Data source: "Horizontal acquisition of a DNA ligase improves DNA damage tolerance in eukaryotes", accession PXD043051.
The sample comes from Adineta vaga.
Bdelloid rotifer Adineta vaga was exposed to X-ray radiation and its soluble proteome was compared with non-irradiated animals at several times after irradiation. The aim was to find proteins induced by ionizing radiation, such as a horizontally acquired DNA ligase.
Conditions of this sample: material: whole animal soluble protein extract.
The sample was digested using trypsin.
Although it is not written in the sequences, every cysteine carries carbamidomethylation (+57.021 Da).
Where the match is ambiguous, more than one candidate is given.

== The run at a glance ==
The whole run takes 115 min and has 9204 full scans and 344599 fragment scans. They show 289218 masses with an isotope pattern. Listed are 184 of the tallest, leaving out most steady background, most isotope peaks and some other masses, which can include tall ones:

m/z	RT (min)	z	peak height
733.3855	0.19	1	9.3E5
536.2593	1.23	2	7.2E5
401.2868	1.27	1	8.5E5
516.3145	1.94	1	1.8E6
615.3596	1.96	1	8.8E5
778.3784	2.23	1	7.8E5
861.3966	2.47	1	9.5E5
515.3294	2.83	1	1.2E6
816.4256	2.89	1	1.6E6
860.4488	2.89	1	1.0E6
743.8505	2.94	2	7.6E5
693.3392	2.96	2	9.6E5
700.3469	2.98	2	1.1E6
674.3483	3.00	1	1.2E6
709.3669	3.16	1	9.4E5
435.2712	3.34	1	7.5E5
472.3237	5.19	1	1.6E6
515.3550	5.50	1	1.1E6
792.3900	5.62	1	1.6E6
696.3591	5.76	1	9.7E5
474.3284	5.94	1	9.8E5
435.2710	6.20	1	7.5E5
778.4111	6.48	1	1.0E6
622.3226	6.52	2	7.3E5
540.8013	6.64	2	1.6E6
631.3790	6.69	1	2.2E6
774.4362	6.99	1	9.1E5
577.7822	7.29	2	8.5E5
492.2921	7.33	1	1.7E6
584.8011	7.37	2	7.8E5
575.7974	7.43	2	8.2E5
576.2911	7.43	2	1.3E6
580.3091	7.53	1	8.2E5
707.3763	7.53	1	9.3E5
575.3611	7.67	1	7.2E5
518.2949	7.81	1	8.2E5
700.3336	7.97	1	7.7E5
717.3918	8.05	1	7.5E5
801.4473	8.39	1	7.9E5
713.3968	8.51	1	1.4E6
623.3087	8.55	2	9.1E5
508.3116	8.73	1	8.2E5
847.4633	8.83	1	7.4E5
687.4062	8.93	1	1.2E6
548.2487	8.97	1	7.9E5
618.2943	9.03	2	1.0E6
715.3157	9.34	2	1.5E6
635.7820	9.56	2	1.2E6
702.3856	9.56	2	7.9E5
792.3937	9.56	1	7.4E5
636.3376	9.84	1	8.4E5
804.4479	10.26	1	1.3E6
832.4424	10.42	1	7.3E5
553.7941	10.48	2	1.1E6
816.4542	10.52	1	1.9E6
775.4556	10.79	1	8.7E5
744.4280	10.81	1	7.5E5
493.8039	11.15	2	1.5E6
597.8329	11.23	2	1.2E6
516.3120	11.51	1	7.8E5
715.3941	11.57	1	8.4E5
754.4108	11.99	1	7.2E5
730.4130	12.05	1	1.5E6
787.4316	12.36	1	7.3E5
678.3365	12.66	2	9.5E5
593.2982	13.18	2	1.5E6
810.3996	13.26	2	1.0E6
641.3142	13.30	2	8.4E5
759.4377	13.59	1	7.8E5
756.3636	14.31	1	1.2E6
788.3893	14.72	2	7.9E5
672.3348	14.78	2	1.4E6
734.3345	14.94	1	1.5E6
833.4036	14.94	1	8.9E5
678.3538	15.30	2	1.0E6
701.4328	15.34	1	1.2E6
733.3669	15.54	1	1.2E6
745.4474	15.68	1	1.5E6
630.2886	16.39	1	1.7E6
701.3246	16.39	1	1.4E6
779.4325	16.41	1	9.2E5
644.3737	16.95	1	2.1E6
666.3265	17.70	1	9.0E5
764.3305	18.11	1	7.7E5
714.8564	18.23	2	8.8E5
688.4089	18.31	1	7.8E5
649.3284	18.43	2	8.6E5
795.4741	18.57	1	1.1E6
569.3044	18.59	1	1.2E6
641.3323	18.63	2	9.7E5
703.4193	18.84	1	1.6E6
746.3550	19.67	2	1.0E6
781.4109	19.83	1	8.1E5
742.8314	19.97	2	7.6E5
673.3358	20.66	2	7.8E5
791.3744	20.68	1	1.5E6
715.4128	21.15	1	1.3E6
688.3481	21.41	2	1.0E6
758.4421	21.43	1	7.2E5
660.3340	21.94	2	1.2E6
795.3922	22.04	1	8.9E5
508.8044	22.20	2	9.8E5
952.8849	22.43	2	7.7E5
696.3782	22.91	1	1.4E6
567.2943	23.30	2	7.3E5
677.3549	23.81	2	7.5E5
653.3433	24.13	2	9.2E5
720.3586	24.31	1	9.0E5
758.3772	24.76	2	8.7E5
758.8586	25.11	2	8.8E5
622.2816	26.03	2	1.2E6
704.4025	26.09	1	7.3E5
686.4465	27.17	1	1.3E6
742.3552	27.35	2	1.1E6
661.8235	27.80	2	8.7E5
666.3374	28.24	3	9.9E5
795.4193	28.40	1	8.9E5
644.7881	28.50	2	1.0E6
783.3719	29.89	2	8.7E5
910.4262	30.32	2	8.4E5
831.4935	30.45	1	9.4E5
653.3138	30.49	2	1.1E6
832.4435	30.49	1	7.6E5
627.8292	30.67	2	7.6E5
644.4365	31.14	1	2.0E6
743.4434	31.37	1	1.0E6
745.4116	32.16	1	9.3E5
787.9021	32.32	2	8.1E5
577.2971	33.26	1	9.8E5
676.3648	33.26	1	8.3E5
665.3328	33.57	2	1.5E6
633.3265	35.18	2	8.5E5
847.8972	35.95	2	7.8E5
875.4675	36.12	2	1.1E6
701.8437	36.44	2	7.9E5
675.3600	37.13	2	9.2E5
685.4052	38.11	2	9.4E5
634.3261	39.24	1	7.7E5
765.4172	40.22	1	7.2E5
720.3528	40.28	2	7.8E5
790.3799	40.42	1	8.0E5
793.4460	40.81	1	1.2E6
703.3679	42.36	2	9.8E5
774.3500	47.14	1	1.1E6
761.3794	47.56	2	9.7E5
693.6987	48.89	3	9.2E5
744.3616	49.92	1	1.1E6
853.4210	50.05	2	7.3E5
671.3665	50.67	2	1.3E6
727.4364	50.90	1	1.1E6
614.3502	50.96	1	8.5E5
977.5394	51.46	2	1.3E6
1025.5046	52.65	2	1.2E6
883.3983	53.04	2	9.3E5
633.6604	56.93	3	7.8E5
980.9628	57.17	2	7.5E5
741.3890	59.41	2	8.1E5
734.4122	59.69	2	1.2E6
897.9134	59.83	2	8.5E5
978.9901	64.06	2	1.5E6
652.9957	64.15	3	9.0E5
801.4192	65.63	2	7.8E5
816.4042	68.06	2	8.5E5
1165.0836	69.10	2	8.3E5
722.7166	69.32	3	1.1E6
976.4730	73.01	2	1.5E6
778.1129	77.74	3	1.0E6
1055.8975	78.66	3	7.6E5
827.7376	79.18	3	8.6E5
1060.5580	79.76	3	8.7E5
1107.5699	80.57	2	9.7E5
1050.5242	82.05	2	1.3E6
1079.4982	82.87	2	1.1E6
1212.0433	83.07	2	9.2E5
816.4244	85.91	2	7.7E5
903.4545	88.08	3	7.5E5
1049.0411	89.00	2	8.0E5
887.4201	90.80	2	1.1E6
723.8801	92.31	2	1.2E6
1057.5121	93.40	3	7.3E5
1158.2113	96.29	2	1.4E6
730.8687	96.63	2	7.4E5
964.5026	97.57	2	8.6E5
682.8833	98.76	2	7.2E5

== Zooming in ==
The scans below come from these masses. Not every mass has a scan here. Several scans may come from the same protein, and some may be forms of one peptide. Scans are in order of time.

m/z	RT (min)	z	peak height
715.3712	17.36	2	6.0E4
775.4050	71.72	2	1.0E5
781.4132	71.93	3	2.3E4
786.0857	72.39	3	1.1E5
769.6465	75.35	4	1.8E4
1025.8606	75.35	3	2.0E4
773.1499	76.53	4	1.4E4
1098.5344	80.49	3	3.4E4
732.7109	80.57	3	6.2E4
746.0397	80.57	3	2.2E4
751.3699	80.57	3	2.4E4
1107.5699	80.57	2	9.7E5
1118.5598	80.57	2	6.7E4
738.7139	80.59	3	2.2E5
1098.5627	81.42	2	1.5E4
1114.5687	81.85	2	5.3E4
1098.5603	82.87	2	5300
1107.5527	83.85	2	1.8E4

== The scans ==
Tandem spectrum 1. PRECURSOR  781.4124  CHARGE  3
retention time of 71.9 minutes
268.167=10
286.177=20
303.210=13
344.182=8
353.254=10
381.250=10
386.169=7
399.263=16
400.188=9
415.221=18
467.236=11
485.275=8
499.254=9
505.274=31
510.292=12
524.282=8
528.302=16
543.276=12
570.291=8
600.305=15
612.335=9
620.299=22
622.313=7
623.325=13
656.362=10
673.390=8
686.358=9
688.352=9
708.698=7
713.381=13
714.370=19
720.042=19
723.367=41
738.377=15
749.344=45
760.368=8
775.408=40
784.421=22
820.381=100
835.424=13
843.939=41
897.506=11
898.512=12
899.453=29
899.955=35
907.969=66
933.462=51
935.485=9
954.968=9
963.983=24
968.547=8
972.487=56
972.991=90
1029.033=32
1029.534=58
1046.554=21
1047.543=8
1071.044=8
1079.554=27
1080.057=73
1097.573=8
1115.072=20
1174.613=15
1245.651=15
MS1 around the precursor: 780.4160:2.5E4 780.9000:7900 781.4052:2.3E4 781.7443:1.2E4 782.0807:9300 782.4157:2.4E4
Matched peaks: 820.381 y7; 972.991 y17 2+ 13C; 907.969 y16 2+; 1029.534 y9-NH3; 972.487 y17 2+; 933.462 y8; 749.344 y6; 843.939 y15 2+; 723.367 y13 2+; 775.408 prec-H2O 3+; 899.955 y16-NH3 2+ 13C; 1029.033 y18 2+; 505.274 y4; 899.453 y16-NH3 2+; 1079.554 y19 2+; 963.983 y17-NH3 2+; 784.421 b7; 620.299 y5; 1046.554 y9; 1115.072 y20 2+; 286.177 b3; 714.370 y13-H2O 2+; 720.042 y19 3+; 415.221 internal ATLE; 399.263 b4; 528.302 b5; 1245.651 y11; 1174.613 y10; 835.424 y15-NH3 2+; 623.325 y11 2+; 510.292 b5-H2O; 898.512 b8 13C; 897.506 b8; 467.236 y8 2+; 656.362 b6; 381.250 b4-H2O; 268.167 b3-H2O; 499.254 internal LEQQ; 686.358 y18 3+; 968.547 b9; 344.182 internal TLE; 1071.044 y19-NH3 2+; 1097.573 b10; 386.169 internal EQQ
Rank 1: IATLEQQLAEAQLIAEDSDRK, probability 99%

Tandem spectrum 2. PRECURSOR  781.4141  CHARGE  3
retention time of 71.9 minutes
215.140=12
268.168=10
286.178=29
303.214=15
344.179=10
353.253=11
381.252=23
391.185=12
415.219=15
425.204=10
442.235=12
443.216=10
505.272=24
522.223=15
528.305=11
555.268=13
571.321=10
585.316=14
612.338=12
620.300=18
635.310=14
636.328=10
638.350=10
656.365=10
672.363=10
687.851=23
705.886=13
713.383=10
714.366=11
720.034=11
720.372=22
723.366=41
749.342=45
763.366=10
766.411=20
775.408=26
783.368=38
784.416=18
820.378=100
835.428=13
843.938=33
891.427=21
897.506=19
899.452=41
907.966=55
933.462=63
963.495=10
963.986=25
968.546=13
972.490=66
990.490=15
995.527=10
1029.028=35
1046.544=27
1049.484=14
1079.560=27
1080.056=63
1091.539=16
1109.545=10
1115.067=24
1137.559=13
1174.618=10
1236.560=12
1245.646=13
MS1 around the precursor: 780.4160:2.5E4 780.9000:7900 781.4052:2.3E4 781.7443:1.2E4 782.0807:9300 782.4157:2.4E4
The same precursor as scan 1 and at about the same time. The peaks in common include that scan's y13 2+, y15 2+, y16 2+, y17 2+, y18 2+, y19 2+, y19 3+ and y20 2+.
Matched peaks: 820.378 y7; 972.490 y17 2+; 1080.056 y19 2+ 13C; 933.462 y8; 907.966 y16 2+; 749.342 y6; 723.366 y13 2+; 899.452 y16-NH3 2+; 1029.028 y18 2+; 843.938 y15 2+; 286.178 b3; 1046.544 y9; 1079.560 y19 2+; 775.408 prec-H2O 3+; 963.986 y17-NH3 2+; 505.272 y4; 1115.067 y20 2+; 381.252 b4-H2O; 687.851 y12 2+; 720.372 y19 3+ 13C; 766.411 b7-H2O; 897.506 b8; 620.300 y5; 784.416 b7; 415.219 internal ATLE; 303.214 y2; 1245.646 y11; 835.428 y15-NH3 2+; 968.546 b9; 215.140 internal TL; 720.034 y19 3+; 528.305 b5; 714.366 y13-H2O 2+; 656.365 b6; 638.350 b6-H2O; 1174.618 y10; 268.168 b3-H2O; 963.495 y17-H2O 2+
Rank 1: IATLEQQLAEAQLIAEDSDRK, probability 99%

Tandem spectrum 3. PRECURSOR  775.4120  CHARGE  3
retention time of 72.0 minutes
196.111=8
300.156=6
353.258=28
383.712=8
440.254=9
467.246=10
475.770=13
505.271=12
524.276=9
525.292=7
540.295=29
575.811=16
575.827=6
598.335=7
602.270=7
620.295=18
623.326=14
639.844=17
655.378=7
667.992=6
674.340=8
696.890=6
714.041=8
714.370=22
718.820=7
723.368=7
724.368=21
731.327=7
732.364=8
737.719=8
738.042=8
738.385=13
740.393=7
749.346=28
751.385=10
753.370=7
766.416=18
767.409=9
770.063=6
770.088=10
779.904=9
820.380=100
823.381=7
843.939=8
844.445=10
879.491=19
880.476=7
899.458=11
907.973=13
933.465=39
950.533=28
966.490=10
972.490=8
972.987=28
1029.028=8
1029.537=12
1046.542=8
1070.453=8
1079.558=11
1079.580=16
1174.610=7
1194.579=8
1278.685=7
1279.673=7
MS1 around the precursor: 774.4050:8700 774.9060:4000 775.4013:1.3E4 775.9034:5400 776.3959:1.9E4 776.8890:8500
Compared with scan 1, this peptide measures about 18.00 Da lighter. Recurring here: that scan's y9, y10, y11 2+, y13 2+, y15 2+, y16 2+, y17 2+ and y18 2+. Shifted by that mass, divided by the ion's charge: that scan's b7 to 766.416, b8 to 879.491, b9 to 950.533, b10 to 1079.580, y19 3+ to 714.041.
Matched peaks: 820.380 y7; 933.465 y8; 749.346 y6; 950.533 b9; 714.370 y13-H2O 2+; 879.491 b8; 620.295 y5; 766.416 b7; 1079.580 b10; 623.326 y11 2+; 907.973 y16 2+; 1029.537 y9-NH3; 505.271 y4; 899.458 y16-NH3 2+; 844.445 y15 2+ 13C; 779.904 y14 2+; 1046.542 y9; 843.939 y15 2+; 972.490 y17 2+; 1029.028 y18 2+; 737.719 y20 3+; 714.041 y19 3+; 723.368 y13 2+; 1278.685 b12; 1174.610 y10; 731.327 y6-H2O
Rank 1: IAT[Dehydrated]LEQQLAEAQLIAEDSDRK, probability 70%

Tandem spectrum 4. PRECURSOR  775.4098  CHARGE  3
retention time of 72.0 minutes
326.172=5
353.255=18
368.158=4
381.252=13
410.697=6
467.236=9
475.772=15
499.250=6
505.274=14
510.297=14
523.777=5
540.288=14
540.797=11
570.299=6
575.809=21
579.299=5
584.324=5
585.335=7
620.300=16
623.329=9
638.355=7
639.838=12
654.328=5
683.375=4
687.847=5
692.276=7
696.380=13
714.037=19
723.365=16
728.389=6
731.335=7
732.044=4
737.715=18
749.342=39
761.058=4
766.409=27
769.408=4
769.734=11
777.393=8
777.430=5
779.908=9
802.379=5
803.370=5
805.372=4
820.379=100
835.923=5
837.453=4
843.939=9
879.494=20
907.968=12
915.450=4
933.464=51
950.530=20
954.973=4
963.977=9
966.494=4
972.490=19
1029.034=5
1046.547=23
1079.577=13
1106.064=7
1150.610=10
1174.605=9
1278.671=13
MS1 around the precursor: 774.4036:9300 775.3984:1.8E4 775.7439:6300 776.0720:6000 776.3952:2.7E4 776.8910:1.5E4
Relative to scan 1, this peptide measures about 18.01 Da lighter. Shared peaks include that scan's y9, y10, y11 2+, y13 2+, y15 2+, y16 2+, y17 2+ and y18 2+. Moved by the same mass: scan 1's b4 to 381.252, b5 to 510.297, b6 to 638.355, b7 to 766.409, b8 to 879.494.
Matched peaks: 820.379 y7; 933.464 y8; 749.342 y6; 766.409 b7; 1046.547 y9; 879.494 b8; 950.530 b9; 714.037 y19 3+; 972.490 y17 2+; 737.715 y20 3+; 353.255 a4; 723.365 y13 2+; 620.300 y5; 510.297 b5; 505.274 y4; 1278.671 b12; 1079.577 b10; 381.252 b4; 907.968 y16 2+; 769.734 prec-NH3 3+; 1150.610 b11; 1174.605 y10; 779.908 y14 2+; 843.939 y15 2+; 963.977 y17-NH3 2+; 623.329 y11 2+; 467.236 y8 2+; 1106.064 y20 2+; 731.335 y6-H2O; 638.355 b6; 410.697 y7 2+; 499.250 internal LEQQ; 523.777 y9 2+; 579.299 y10-NH3 2+; 687.847 y12 2+; 1029.034 y18 2+; 326.172 internal T[Dehydrated]LE; 769.408 prec-H2O 3+; 915.450 y8-H2O
Rank 1: IAT[Dehydrated]LEQQLAEAQLIAEDSDRK, probability 85%

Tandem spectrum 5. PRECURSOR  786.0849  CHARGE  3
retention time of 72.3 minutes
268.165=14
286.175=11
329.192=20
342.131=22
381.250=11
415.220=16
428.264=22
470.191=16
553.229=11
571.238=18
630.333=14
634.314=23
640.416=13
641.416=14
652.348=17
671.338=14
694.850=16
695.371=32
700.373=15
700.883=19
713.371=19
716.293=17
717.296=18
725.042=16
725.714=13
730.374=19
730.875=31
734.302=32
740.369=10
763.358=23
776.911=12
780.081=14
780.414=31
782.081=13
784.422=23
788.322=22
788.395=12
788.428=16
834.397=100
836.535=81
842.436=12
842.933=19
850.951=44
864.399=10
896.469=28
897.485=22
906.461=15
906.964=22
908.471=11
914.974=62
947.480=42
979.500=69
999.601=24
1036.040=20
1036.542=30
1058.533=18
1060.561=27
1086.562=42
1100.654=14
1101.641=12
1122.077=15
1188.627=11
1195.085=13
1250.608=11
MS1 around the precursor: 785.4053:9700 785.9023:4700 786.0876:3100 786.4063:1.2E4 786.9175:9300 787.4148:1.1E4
Matched peaks: nothing assigned
Rank 1: no reliable match

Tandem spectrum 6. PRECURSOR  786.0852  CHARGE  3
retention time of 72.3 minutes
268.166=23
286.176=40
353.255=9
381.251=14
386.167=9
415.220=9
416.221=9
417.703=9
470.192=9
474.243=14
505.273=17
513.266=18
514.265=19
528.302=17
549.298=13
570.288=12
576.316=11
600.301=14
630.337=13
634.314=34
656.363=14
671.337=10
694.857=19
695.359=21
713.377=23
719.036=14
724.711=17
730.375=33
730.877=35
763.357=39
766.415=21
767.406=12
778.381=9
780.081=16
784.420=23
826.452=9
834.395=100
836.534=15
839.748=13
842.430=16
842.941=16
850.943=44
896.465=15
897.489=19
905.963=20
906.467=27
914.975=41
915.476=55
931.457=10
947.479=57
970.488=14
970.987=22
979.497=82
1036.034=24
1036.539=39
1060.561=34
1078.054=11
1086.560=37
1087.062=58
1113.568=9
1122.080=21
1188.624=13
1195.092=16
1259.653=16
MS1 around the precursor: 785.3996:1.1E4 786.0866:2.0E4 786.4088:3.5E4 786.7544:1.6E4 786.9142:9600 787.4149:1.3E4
Matched peaks: nothing assigned
Rank 1: none found

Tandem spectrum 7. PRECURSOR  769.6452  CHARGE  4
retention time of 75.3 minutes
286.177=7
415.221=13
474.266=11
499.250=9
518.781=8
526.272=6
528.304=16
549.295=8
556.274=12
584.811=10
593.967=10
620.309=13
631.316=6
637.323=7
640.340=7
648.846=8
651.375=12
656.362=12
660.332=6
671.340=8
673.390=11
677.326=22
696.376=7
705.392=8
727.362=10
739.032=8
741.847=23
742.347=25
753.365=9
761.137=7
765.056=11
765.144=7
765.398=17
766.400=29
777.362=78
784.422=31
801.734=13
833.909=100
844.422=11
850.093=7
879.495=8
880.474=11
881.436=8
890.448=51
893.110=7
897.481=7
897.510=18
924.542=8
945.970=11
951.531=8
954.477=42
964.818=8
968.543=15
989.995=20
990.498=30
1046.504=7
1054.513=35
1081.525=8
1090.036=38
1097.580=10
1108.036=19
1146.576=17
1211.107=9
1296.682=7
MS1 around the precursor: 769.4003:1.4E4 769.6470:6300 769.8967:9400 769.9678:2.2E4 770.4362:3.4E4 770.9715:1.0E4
Relative to scan 2, this peptide measures about 733.33 Da heavier. The peaks in common include scan 2's b3, b5, b6, b7, b8 and b9. Moved by the same mass, divided by the ion's charge: scan 2's y12 2+ to 1054.513 (y18 2+ here), y13 2+ to 1090.036 (y19 2+ here).
Matched peaks: 833.909 y14 2+; 777.362 y13 2+; 890.448 y15 2+; 954.477 y16 2+; 1090.036 y19 2+; 1054.513 y18 2+; 784.422 b7; 990.498 y17 2+ 13C; 742.347 y12 2+ 13C; 741.847 y12 2+; 677.326 y11 2+; 989.995 y17 2+; 897.510 b8; 765.398 prec-H2O 4+ 13C; 1146.576 y20 2+; 528.304 b5; 968.543 b9; 415.221 internal ATLE; 656.362 b6; 556.274 y14 3+; 880.474 b8-NH3; 474.266 y4; 945.970 y16-NH3 2+; 1097.580 b10; 593.967 y15 3+; 499.250 internal LEQQ; 518.781 y8 2+; 1081.525 y19-NH3 2+; 881.436 y15-H2O 2+; 879.495 b8-H2O; 765.144 prec-H2O 4+; 893.110 y23 3+; 286.177 b3; 850.093 y22 3+; 1296.682 b12; 660.332 y17 3+
Rank 1: IATLEQQLAEAQLIAEDSDRKYDEVAR, probability 99%

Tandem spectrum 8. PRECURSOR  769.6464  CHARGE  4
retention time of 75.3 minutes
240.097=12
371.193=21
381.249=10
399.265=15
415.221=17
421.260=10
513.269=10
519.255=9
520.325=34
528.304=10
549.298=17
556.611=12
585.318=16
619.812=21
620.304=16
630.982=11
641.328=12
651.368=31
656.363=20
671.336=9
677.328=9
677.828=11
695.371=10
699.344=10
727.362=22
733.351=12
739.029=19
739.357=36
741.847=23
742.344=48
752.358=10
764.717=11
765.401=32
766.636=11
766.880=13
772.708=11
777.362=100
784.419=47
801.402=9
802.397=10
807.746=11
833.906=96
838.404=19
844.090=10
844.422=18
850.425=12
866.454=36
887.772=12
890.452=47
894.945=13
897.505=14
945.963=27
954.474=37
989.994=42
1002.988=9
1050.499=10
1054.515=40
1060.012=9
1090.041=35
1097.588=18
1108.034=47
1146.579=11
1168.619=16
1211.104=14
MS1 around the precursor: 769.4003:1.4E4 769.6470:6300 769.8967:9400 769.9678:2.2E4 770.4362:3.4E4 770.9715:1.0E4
Same precursor as scan 7 and at about the same time. Shared peaks include that scan's y13 2+, y14 2+, y15 2+, y16 2+, y17 2+, y18 2+, y19 2+ and y20 2+.
Matched peaks: 777.362 y13 2+; 833.906 y14 2+; 890.452 y15 2+; 784.419 b7; 989.994 y17 2+; 1054.515 y18 2+; 954.474 y16 2+; 1090.041 y19 2+; 765.401 prec-NH3 4+; 945.963 y16-NH3 2+; 741.847 y12 2+; 619.812 y10 2+; 371.193 internal LEQ; 656.363 b6; 1097.588 b10; 415.221 internal ATLE; 1168.619 b11; 399.265 b4; 897.505 b8; 764.717 y20 3+; 677.828 y11 2+ 13C; 1146.579 y20 2+; 752.358 y6; 381.249 b4-H2O; 528.304 b5; 677.328 y11 2+
Rank 1: IATLEQQLAEAQLIAEDSDRKYDEVAR, probability 99%

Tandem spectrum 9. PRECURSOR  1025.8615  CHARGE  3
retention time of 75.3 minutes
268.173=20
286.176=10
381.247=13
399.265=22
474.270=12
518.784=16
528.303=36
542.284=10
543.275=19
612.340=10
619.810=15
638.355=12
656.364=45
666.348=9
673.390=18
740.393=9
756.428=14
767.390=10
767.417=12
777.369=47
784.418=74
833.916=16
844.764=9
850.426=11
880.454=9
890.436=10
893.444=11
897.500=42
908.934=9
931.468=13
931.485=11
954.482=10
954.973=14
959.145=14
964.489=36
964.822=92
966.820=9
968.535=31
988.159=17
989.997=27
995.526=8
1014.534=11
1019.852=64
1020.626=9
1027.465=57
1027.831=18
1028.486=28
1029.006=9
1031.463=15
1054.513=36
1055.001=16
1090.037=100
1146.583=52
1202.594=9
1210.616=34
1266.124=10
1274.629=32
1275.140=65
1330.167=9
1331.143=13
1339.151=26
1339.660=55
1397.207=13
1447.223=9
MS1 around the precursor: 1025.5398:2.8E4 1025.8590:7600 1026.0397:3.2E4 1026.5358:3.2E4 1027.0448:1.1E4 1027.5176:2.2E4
The same neutral mass as scan 8, at another charge and at about the same time. Recurring here: scan 8's y13 2+, y14 2+, y15 2+, y16 2+, y17 2+, y18 2+, y19 2+ and y20 2+.
Matched peaks: 1090.037 y19 2+; 964.822 y25 3+ 13C; 784.418 b7; 1275.140 y22 2+ 13C; 1019.852 prec-H2O 3+; 1339.660 y23 2+ 13C; 1146.583 y20 2+; 777.369 y13 2+; 656.364 b6; 897.500 b8; 964.489 y25 3+; 528.303 b5; 1054.513 y18 2+; 1210.616 y21 2+; 1274.629 y22 2+; 968.535 b9; 989.997 y17 2+; 1339.151 y23 2+; 399.265 b4; 988.159 y26 3+; 833.916 y14 2+; 518.784 y8 2+; 619.810 y10 2+; 756.428 a7; 381.247 b4-H2O; 474.270 y4; 638.355 b6-H2O; 767.390 b7-NH3; 954.482 y16 2+; 1266.124 y22-NH3 2+; 286.176 b3; 890.436 y15 2+; 880.454 y7; 1330.167 y23-H2O 2+
Rank 1: IATLEQQLAEAQLIAEDSDRKYDEVAR, probability 99%

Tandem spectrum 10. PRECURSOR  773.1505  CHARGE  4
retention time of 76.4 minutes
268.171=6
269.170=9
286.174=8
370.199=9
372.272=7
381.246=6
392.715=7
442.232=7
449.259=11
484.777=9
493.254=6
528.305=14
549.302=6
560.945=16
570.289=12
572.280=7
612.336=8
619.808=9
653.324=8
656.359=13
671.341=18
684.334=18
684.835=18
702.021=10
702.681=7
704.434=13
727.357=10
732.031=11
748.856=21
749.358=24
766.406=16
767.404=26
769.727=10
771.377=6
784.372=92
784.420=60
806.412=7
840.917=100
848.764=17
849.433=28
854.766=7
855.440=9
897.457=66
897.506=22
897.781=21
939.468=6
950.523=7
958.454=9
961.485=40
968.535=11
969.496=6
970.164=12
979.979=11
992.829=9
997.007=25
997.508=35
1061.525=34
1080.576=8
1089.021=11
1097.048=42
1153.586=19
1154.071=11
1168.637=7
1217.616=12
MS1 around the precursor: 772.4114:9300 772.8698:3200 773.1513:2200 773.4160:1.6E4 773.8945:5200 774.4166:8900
Matched peaks: nothing assigned
Rank 1: no confident match

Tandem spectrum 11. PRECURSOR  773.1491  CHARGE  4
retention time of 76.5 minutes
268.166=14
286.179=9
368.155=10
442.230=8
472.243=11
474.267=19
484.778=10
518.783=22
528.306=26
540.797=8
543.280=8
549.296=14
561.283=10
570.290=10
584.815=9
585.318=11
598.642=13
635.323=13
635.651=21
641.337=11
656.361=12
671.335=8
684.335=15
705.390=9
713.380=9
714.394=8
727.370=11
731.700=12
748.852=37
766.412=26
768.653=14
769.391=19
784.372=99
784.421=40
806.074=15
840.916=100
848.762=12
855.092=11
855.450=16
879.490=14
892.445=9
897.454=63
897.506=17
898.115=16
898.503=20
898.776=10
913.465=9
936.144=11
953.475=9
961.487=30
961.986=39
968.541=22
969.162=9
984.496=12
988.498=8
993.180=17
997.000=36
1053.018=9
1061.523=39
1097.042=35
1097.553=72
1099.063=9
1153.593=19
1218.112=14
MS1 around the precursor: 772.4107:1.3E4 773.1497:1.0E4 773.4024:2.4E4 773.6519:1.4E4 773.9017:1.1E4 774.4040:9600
Matched peaks: nothing assigned
Rank 1: no confident match

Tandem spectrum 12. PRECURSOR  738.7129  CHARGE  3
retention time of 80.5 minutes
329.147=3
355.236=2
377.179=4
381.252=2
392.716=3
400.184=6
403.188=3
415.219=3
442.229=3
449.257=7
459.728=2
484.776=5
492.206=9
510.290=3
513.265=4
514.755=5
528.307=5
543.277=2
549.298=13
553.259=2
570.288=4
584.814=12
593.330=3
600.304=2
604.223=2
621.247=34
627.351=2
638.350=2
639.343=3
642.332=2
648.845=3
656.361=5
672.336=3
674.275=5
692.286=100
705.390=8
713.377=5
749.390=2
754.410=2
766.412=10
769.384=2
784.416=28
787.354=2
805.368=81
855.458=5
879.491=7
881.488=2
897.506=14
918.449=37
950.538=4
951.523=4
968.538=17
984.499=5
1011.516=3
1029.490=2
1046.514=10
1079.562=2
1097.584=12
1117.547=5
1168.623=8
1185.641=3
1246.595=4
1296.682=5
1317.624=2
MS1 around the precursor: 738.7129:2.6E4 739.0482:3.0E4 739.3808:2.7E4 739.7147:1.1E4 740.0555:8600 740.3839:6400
Against scan 1, this peptide measures about 128.10 Da lighter. Recurring here: that scan's b5, b6, b7, b8, b9 and b10. Moved by the same mass: that scan's y4 to 377.179 (y3 here), y5 to 492.206 (y4 here), y6 to 621.247 (y5 here), y7 to 692.286 (y6 here), y8 to 805.368 (y7 here).
Matched peaks: 692.286 y6; 805.368 y7; 918.449 y8; 621.247 y5; 784.416 b7; 968.538 b9; 897.506 b8; 1097.584 b10; 1046.514 y9; 766.412 b7-H2O; 492.206 y4; 1168.623 b11; 879.491 b8-H2O; 400.184 internal AEAQ; 656.361 b6; 674.275 y6-H2O; 1117.547 y10; 514.755 y9-H2O 2+; 1296.682 b12; 528.307 b5; 377.179 y3; 950.538 b9-H2O; 1246.595 y11; 951.523 b9-NH3; 329.147 internal EAQ; 639.343 b6-NH3; 510.290 b5-H2O; 415.219 internal ATLE; 403.188 y7 2+; 442.229 internal QLAE; 381.252 b4-H2O; 638.350 b6-H2O; 1029.490 y9-NH3; 1317.624 y12; 459.728 y8 2+; 355.236 internal QLI; 604.223 y5-NH3; 787.354 y7-H2O; 1079.562 b10-H2O
Rank 1: IATLEQQLAEAQLIAEDSDR, probability 99%

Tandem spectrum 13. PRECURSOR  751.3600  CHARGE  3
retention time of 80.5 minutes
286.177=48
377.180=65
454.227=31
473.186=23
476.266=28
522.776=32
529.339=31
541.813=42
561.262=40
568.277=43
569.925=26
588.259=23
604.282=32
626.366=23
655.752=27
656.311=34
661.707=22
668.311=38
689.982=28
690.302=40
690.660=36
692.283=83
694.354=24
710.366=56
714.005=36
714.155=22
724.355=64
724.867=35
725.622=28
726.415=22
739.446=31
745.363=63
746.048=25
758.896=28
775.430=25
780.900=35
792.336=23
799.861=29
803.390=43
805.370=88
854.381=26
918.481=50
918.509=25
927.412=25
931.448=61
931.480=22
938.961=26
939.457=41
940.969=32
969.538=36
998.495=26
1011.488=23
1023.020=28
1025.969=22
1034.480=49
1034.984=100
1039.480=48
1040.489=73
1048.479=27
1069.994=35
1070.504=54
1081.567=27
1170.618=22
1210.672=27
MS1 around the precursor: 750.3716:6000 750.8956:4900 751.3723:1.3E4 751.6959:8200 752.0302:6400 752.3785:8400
Matched peaks: 1034.984 y18 2+ 13C; 805.370 y7; 692.283 y6; 377.180 y3; 745.363 prec-H2O 3+; 1070.504 y19 2+ 13C; 1034.480 y18 2+; 286.177 b3; 1069.994 y19 2+; 656.311 y17 3+; 927.412 y16 2+; 1025.969 y18-NH3 2+
Rank 1: IATLEQQLAEAQLIAEDSDR and a calcium ion in place of two protons (+37.947 Da), position not fixed by the fragments, probability 40%

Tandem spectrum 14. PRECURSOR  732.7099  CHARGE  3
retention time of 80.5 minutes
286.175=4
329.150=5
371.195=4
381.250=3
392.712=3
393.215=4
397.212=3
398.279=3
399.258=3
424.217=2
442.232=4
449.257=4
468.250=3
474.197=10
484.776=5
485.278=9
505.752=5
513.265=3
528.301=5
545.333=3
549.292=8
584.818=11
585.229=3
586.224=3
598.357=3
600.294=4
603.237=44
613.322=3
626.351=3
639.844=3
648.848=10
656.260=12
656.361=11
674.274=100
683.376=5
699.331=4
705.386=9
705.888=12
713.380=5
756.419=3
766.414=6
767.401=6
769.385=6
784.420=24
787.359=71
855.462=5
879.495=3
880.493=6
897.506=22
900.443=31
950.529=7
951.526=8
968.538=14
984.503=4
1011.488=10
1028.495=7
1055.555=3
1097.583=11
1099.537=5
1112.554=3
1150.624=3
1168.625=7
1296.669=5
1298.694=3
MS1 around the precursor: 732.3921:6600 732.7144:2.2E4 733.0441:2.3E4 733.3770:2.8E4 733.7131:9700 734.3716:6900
Matched peaks: 674.274 y6; 787.359 y7; 603.237 y5; 900.443 y8; 784.420 b7; 897.506 b8; 968.538 b9; 656.260 y6-H2O; 1097.583 b10; 656.361 b6; 1011.488 y9-NH3; 474.197 y4; 951.526 b9-NH3; 950.529 b9-H2O; 1028.495 y9; 1168.625 b11; 766.414 b7-H2O; 767.401 b7-NH3; 1099.537 y10; 528.301 b5; 505.752 y9-H2O 2+; 1296.669 b12; 286.175 b3; 442.232 internal QLAE; 371.195 internal LEQ; 399.258 b4; 1150.624 b11-H2O; 585.229 y5-H2O; 879.495 b8-H2O; 381.250 b4-H2O
Rank 1: IATLEQQLAEAQLIAEDS[Dehydrated]DR, probability 35%; or IATLEQQLAEAQLIAED[Dehydrated]SDR, probability 25%; or IATLEQQLAEAQLIAEDSD[Dehydrated]R, probability 25%
The doubt is over which residue is modified.

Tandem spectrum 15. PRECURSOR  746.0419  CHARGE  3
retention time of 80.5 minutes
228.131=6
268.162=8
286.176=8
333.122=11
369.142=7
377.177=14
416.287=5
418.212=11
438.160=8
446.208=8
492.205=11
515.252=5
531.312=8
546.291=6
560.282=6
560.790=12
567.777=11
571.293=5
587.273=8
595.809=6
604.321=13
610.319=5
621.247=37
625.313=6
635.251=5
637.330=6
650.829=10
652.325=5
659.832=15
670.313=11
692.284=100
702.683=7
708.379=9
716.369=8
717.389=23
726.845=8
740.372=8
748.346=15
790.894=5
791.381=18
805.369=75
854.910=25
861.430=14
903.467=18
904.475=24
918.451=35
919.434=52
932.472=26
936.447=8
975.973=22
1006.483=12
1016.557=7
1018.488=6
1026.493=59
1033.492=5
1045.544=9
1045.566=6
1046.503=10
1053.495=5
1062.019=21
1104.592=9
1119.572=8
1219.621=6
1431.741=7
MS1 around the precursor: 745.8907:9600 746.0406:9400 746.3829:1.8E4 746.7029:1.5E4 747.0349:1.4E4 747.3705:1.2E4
Compared with scan 12, the neutral mass is about 21.99 Da heavier. The peaks in common include scan 12's y3, y4, y5, y6, y7, y8 and y9. Shifted by that mass: scan 12's b10 to 1119.572.
Matched peaks: 692.284 y6; 805.369 y7; 1026.493 y18 2+; 919.434 y16 2+; 621.247 y5; 918.451 y8; 854.910 y15 2+; 975.973 y17 2+; 1062.019 y19 2+; 377.177 y3; 492.205 y4; 670.313 y12 2+; 1046.503 y9; 1119.572 b10; 268.162 b3-H2O; 740.372 prec-NH3 3+; 286.176 b3; 726.845 y13 2+; 1431.741 b13; 1053.495 y19-NH3 2+; 515.252 y9-NH3 2+; 790.894 y14 2+
Rank 1: IATLEQQLAEAQLIAEDSDR with a sodium ion in place of a proton (+21.982 Da) (unlocalised), probability 90%

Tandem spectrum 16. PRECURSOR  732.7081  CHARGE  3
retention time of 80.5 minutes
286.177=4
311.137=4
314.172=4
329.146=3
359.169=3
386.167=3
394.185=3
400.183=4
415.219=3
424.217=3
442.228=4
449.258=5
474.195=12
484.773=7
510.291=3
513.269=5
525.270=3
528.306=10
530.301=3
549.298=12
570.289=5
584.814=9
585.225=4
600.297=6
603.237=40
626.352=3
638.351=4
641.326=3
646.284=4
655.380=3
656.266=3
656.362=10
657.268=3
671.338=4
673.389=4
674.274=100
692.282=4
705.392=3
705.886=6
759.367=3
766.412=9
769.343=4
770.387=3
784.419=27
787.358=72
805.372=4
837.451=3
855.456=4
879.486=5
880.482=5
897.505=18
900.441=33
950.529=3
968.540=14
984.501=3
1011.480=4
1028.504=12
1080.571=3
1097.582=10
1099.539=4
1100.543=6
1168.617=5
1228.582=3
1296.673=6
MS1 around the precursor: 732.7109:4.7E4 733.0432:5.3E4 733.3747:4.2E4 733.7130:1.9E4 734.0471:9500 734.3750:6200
Matched peaks: nothing assigned
Rank 1: no reliable match

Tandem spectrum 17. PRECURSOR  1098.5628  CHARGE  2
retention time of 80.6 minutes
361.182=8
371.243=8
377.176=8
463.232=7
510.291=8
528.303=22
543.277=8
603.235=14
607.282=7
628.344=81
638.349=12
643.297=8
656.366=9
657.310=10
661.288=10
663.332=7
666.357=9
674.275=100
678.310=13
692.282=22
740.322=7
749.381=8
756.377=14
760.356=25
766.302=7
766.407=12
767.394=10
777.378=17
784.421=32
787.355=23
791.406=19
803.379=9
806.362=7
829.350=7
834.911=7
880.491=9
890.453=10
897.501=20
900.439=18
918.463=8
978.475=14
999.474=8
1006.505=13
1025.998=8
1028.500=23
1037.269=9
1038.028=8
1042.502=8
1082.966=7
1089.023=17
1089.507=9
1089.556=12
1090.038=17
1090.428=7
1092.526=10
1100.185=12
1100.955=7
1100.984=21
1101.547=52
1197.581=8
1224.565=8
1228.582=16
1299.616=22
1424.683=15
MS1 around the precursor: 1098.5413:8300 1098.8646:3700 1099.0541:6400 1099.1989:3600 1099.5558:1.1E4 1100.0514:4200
Matched peaks: nothing assigned
Rank 1: none found

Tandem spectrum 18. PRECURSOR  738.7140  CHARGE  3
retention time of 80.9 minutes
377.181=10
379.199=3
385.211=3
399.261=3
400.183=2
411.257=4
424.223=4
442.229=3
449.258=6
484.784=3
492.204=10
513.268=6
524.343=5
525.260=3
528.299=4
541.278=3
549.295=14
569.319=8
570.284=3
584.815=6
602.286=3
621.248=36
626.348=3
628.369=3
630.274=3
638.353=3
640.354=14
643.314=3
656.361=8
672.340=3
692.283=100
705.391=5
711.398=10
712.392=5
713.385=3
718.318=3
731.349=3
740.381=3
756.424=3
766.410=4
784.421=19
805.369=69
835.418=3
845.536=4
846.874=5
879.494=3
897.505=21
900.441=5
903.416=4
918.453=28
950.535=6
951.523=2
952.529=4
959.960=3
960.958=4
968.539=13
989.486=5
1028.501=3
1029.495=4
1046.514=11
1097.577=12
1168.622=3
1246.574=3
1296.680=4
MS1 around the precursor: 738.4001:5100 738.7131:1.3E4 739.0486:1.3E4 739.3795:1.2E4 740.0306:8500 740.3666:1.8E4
The same precursor as scan 12 and at about the same time. Shared peaks include that scan's b12, y3, y4, y5, y6, y7, y8 and y9.
Matched peaks: 692.283 y6; 805.369 y7; 621.248 y5; 918.453 y8; 897.505 b8; 784.421 b7; 968.539 b9; 1097.577 b10; 1046.514 y9; 377.181 y3; 492.204 y4; 656.361 b6; 950.535 b9-H2O; 900.441 y8-H2O; 1296.680 b12; 528.299 b5; 766.410 b7-H2O; 442.229 internal QLAE; 638.353 b6-H2O; 1168.622 b11; 628.369 a6; 1028.501 y9-H2O; 756.424 a7; 399.261 b4; 385.211 internal LAEA; 879.494 b8-H2O; 400.183 internal AEAQ; 951.523 b9-NH3
Rank 1: IATLEQQLAEAQLIAEDSDR, probability 99%

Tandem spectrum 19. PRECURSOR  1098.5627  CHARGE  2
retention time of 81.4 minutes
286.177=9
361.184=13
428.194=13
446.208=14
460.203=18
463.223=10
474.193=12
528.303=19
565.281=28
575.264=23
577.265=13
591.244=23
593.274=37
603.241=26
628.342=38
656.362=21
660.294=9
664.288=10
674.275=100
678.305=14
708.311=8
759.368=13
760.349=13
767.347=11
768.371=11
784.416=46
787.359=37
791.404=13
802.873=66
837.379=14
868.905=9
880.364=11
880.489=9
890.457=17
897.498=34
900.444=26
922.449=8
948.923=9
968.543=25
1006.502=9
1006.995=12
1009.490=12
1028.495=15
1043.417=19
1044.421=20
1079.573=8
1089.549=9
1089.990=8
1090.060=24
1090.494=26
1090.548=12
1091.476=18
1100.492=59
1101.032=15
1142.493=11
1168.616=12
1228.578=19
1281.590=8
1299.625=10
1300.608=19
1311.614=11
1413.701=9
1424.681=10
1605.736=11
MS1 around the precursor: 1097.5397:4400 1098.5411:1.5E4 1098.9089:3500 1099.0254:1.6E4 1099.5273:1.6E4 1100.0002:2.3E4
Matched peaks: 674.275 y6; 784.416 b7; 787.359 y7; 897.498 b8; 603.241 y5; 900.444 y8; 968.543 b9; 1090.060 prec-NH3 2+; 656.362 b6; 528.303 b5; 1228.578 y11; 1028.495 y9; 1168.616 b11; 1006.995 y18 2+ 13C; 474.193 y4; 1299.625 y12; 1089.549 prec-H2O 2+; 880.489 b8-NH3; 1006.502 y18 2+; 286.177 b3; 1281.590 y12-H2O; 1079.573 b10-H2O
Rank 1: IATLEQQLAEAQLIAEDS[Dehydrated]DR, probability 35%; or IATLEQQLAEAQLIAED[Dehydrated]SDR, probability 25%; or IATLEQQLAEAQLIAEDSD[Dehydrated]R, probability 25%
The doubt is over which residue is modified.

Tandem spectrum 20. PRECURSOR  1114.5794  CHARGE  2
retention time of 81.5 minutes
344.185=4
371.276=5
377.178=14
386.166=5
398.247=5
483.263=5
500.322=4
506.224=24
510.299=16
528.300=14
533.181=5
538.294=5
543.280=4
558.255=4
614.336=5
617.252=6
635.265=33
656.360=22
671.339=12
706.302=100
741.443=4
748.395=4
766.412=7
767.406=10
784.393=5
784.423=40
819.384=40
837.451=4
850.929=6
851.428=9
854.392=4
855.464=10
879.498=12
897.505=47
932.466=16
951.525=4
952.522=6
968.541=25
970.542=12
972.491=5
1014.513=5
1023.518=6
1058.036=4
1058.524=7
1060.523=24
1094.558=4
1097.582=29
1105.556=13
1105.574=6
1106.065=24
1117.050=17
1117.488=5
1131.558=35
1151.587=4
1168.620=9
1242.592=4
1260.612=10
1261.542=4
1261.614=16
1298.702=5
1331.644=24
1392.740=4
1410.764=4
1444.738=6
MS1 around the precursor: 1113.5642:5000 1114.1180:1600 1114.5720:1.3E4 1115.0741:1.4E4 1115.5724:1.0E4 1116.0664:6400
Matched peaks: nothing assigned
Rank 1: no reliable match

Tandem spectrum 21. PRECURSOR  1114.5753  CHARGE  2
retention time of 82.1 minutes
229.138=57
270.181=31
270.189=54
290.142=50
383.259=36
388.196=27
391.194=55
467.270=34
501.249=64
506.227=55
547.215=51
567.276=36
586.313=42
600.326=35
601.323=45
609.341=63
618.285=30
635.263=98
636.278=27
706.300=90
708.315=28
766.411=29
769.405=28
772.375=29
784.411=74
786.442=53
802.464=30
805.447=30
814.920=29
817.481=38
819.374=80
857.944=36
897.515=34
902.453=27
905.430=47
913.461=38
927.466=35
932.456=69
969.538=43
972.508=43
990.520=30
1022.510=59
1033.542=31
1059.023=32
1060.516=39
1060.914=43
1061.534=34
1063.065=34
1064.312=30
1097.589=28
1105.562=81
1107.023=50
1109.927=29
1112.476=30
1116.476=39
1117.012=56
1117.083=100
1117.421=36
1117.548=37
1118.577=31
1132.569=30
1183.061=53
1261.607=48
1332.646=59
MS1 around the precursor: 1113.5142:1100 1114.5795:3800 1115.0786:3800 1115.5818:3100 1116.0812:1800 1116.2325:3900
Matched peaks: nothing assigned
Rank 1: not identified

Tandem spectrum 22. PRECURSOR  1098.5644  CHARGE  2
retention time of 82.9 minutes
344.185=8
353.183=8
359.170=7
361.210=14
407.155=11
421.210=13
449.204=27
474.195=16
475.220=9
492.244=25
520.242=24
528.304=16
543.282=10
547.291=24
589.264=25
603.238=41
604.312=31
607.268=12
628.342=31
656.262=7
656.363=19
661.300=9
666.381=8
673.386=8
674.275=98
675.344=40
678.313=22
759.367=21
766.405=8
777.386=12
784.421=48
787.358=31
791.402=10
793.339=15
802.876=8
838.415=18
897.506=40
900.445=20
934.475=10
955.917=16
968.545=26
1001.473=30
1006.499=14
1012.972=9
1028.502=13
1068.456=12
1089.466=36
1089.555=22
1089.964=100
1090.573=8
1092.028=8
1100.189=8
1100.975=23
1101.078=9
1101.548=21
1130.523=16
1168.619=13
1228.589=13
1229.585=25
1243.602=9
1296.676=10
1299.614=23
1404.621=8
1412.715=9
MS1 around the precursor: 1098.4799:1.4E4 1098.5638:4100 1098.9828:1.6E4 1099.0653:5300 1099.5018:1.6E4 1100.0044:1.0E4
Matched peaks: 674.275 y6; 784.421 b7; 603.238 y5; 897.506 b8; 787.358 y7; 968.545 b9; 1299.614 y12; 1089.555 prec-H2O 2+; 900.445 y8; 656.363 b6; 474.195 y4; 528.304 b5; 1006.499 y18 2+; 1228.589 y11; 1028.502 y9; 1168.619 b11; 1296.676 b12; 1412.715 y13; 344.185 internal TLE; 766.405 b7-H2O; 359.170 y3; 656.262 y6-H2O
Rank 1: IATLEQQLAEAQLIAEDS[Dehydrated]DR, probability 45%; or IATLEQQLAEAQLIAEDSD[Dehydrated]R, probability 35%; or IATLEQQLAEAQLIAED[Dehydrated]SDR, probability 5%
The doubt is over which residue is modified.

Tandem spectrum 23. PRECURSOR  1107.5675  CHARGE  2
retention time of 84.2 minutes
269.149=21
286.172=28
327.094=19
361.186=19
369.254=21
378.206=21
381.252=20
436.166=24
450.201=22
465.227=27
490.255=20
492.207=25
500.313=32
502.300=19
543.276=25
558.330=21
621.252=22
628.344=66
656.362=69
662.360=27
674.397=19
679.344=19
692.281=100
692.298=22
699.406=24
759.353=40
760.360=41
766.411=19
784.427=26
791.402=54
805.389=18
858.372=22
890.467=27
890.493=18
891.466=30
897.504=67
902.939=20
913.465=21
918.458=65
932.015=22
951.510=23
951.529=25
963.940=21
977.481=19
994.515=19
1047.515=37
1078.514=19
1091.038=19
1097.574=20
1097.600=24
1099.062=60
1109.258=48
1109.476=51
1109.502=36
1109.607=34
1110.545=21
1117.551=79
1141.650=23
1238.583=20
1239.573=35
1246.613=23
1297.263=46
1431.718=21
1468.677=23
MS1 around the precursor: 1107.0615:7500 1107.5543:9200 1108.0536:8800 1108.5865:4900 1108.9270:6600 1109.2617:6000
The same neutral mass as scan 18, in a different charge state, but 3 min later. The peaks in common include scan 18's b6, b7, b8, b10, y4, y5, y6 and y8.
Matched peaks: 692.281 y6; 1117.551 y10; 656.362 b6; 897.504 b8; 918.458 y8; 1099.062 prec-NH3 2+; 286.172 b3; 784.427 b7; 492.207 y4; 951.510 b9-NH3; 1246.613 y11; 621.252 y5; 381.252 b4-H2O; 1097.574 b10; 766.411 b7-H2O
Rank 1: IATLEQQLAEAQLIAEDSDR, probability 99%

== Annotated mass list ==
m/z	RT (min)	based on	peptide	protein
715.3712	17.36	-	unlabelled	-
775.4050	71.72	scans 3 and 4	IAT[Dehydrated]LEQQLAEAQLIAEDSDRK	Tropomyosin (A0A813N2Z0)
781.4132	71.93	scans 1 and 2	IATLEQQLAEAQLIAEDSDRK	Tropomyosin (A0A813N2Z0)
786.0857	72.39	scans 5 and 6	unlabelled	-
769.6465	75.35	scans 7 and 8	IATLEQQLAEAQLIAEDSDRKYDEVAR	Tropomyosin (A0A813N2Z0)
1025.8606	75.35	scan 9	IATLEQQLAEAQLIAEDSDRKYDEVAR	Tropomyosin (A0A813N2Z0)
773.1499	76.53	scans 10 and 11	unlabelled	-
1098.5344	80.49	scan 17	unlabelled	-
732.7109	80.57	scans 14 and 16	IATLEQQLAEAQLIAEDS[Dehydrated]DR (site uncertain)	Tropomyosin (A0A813N2Z0)
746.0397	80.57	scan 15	IATLEQQLAEAQLIAEDSDR + a sodium ion in place of a proton (+21.982 Da) (site open)	Tropomyosin (A0A813N2Z0)
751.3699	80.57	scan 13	IATLEQQLAEAQLIAEDSDR and a calcium ion in place of two protons (+37.947 Da), position not fixed by the fragments (only a guess)	Tropomyosin (A0A813N2Z0), if the peptide is right
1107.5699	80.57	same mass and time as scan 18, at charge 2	IATLEQQLAEAQLIAEDSDR	Tropomyosin (A0A813N2Z0)
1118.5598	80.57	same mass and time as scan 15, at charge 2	IATLEQQLAEAQLIAEDSDR + a sodium ion in place of a proton (+21.982 Da) (site open)	Tropomyosin (A0A813N2Z0)
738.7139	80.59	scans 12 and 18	IATLEQQLAEAQLIAEDSDR	Tropomyosin (A0A813N2Z0)
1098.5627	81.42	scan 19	IATLEQQLAEAQLIAEDS[Dehydrated]DR (site uncertain)	Tropomyosin (A0A813N2Z0)
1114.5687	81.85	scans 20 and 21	unlabelled	-
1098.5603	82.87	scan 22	IATLEQQLAEAQLIAEDS[Dehydrated]DR (site uncertain)	Tropomyosin (A0A813N2Z0)
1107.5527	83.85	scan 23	IATLEQQLAEAQLIAEDSDR	Tropomyosin (A0A813N2Z0)

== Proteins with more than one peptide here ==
- Scans 1, 2, 4, 7, 8, 9, 12, 14, 15, 18, 19, 22 and 23: 3 peptides of Tropomyosin (EDS130_LOCUS1051, A0A813N2Z0, Adineta ricciae). These scans cover residues 151-177 of its 294 residues. Scans 3 and 13 may belong here too.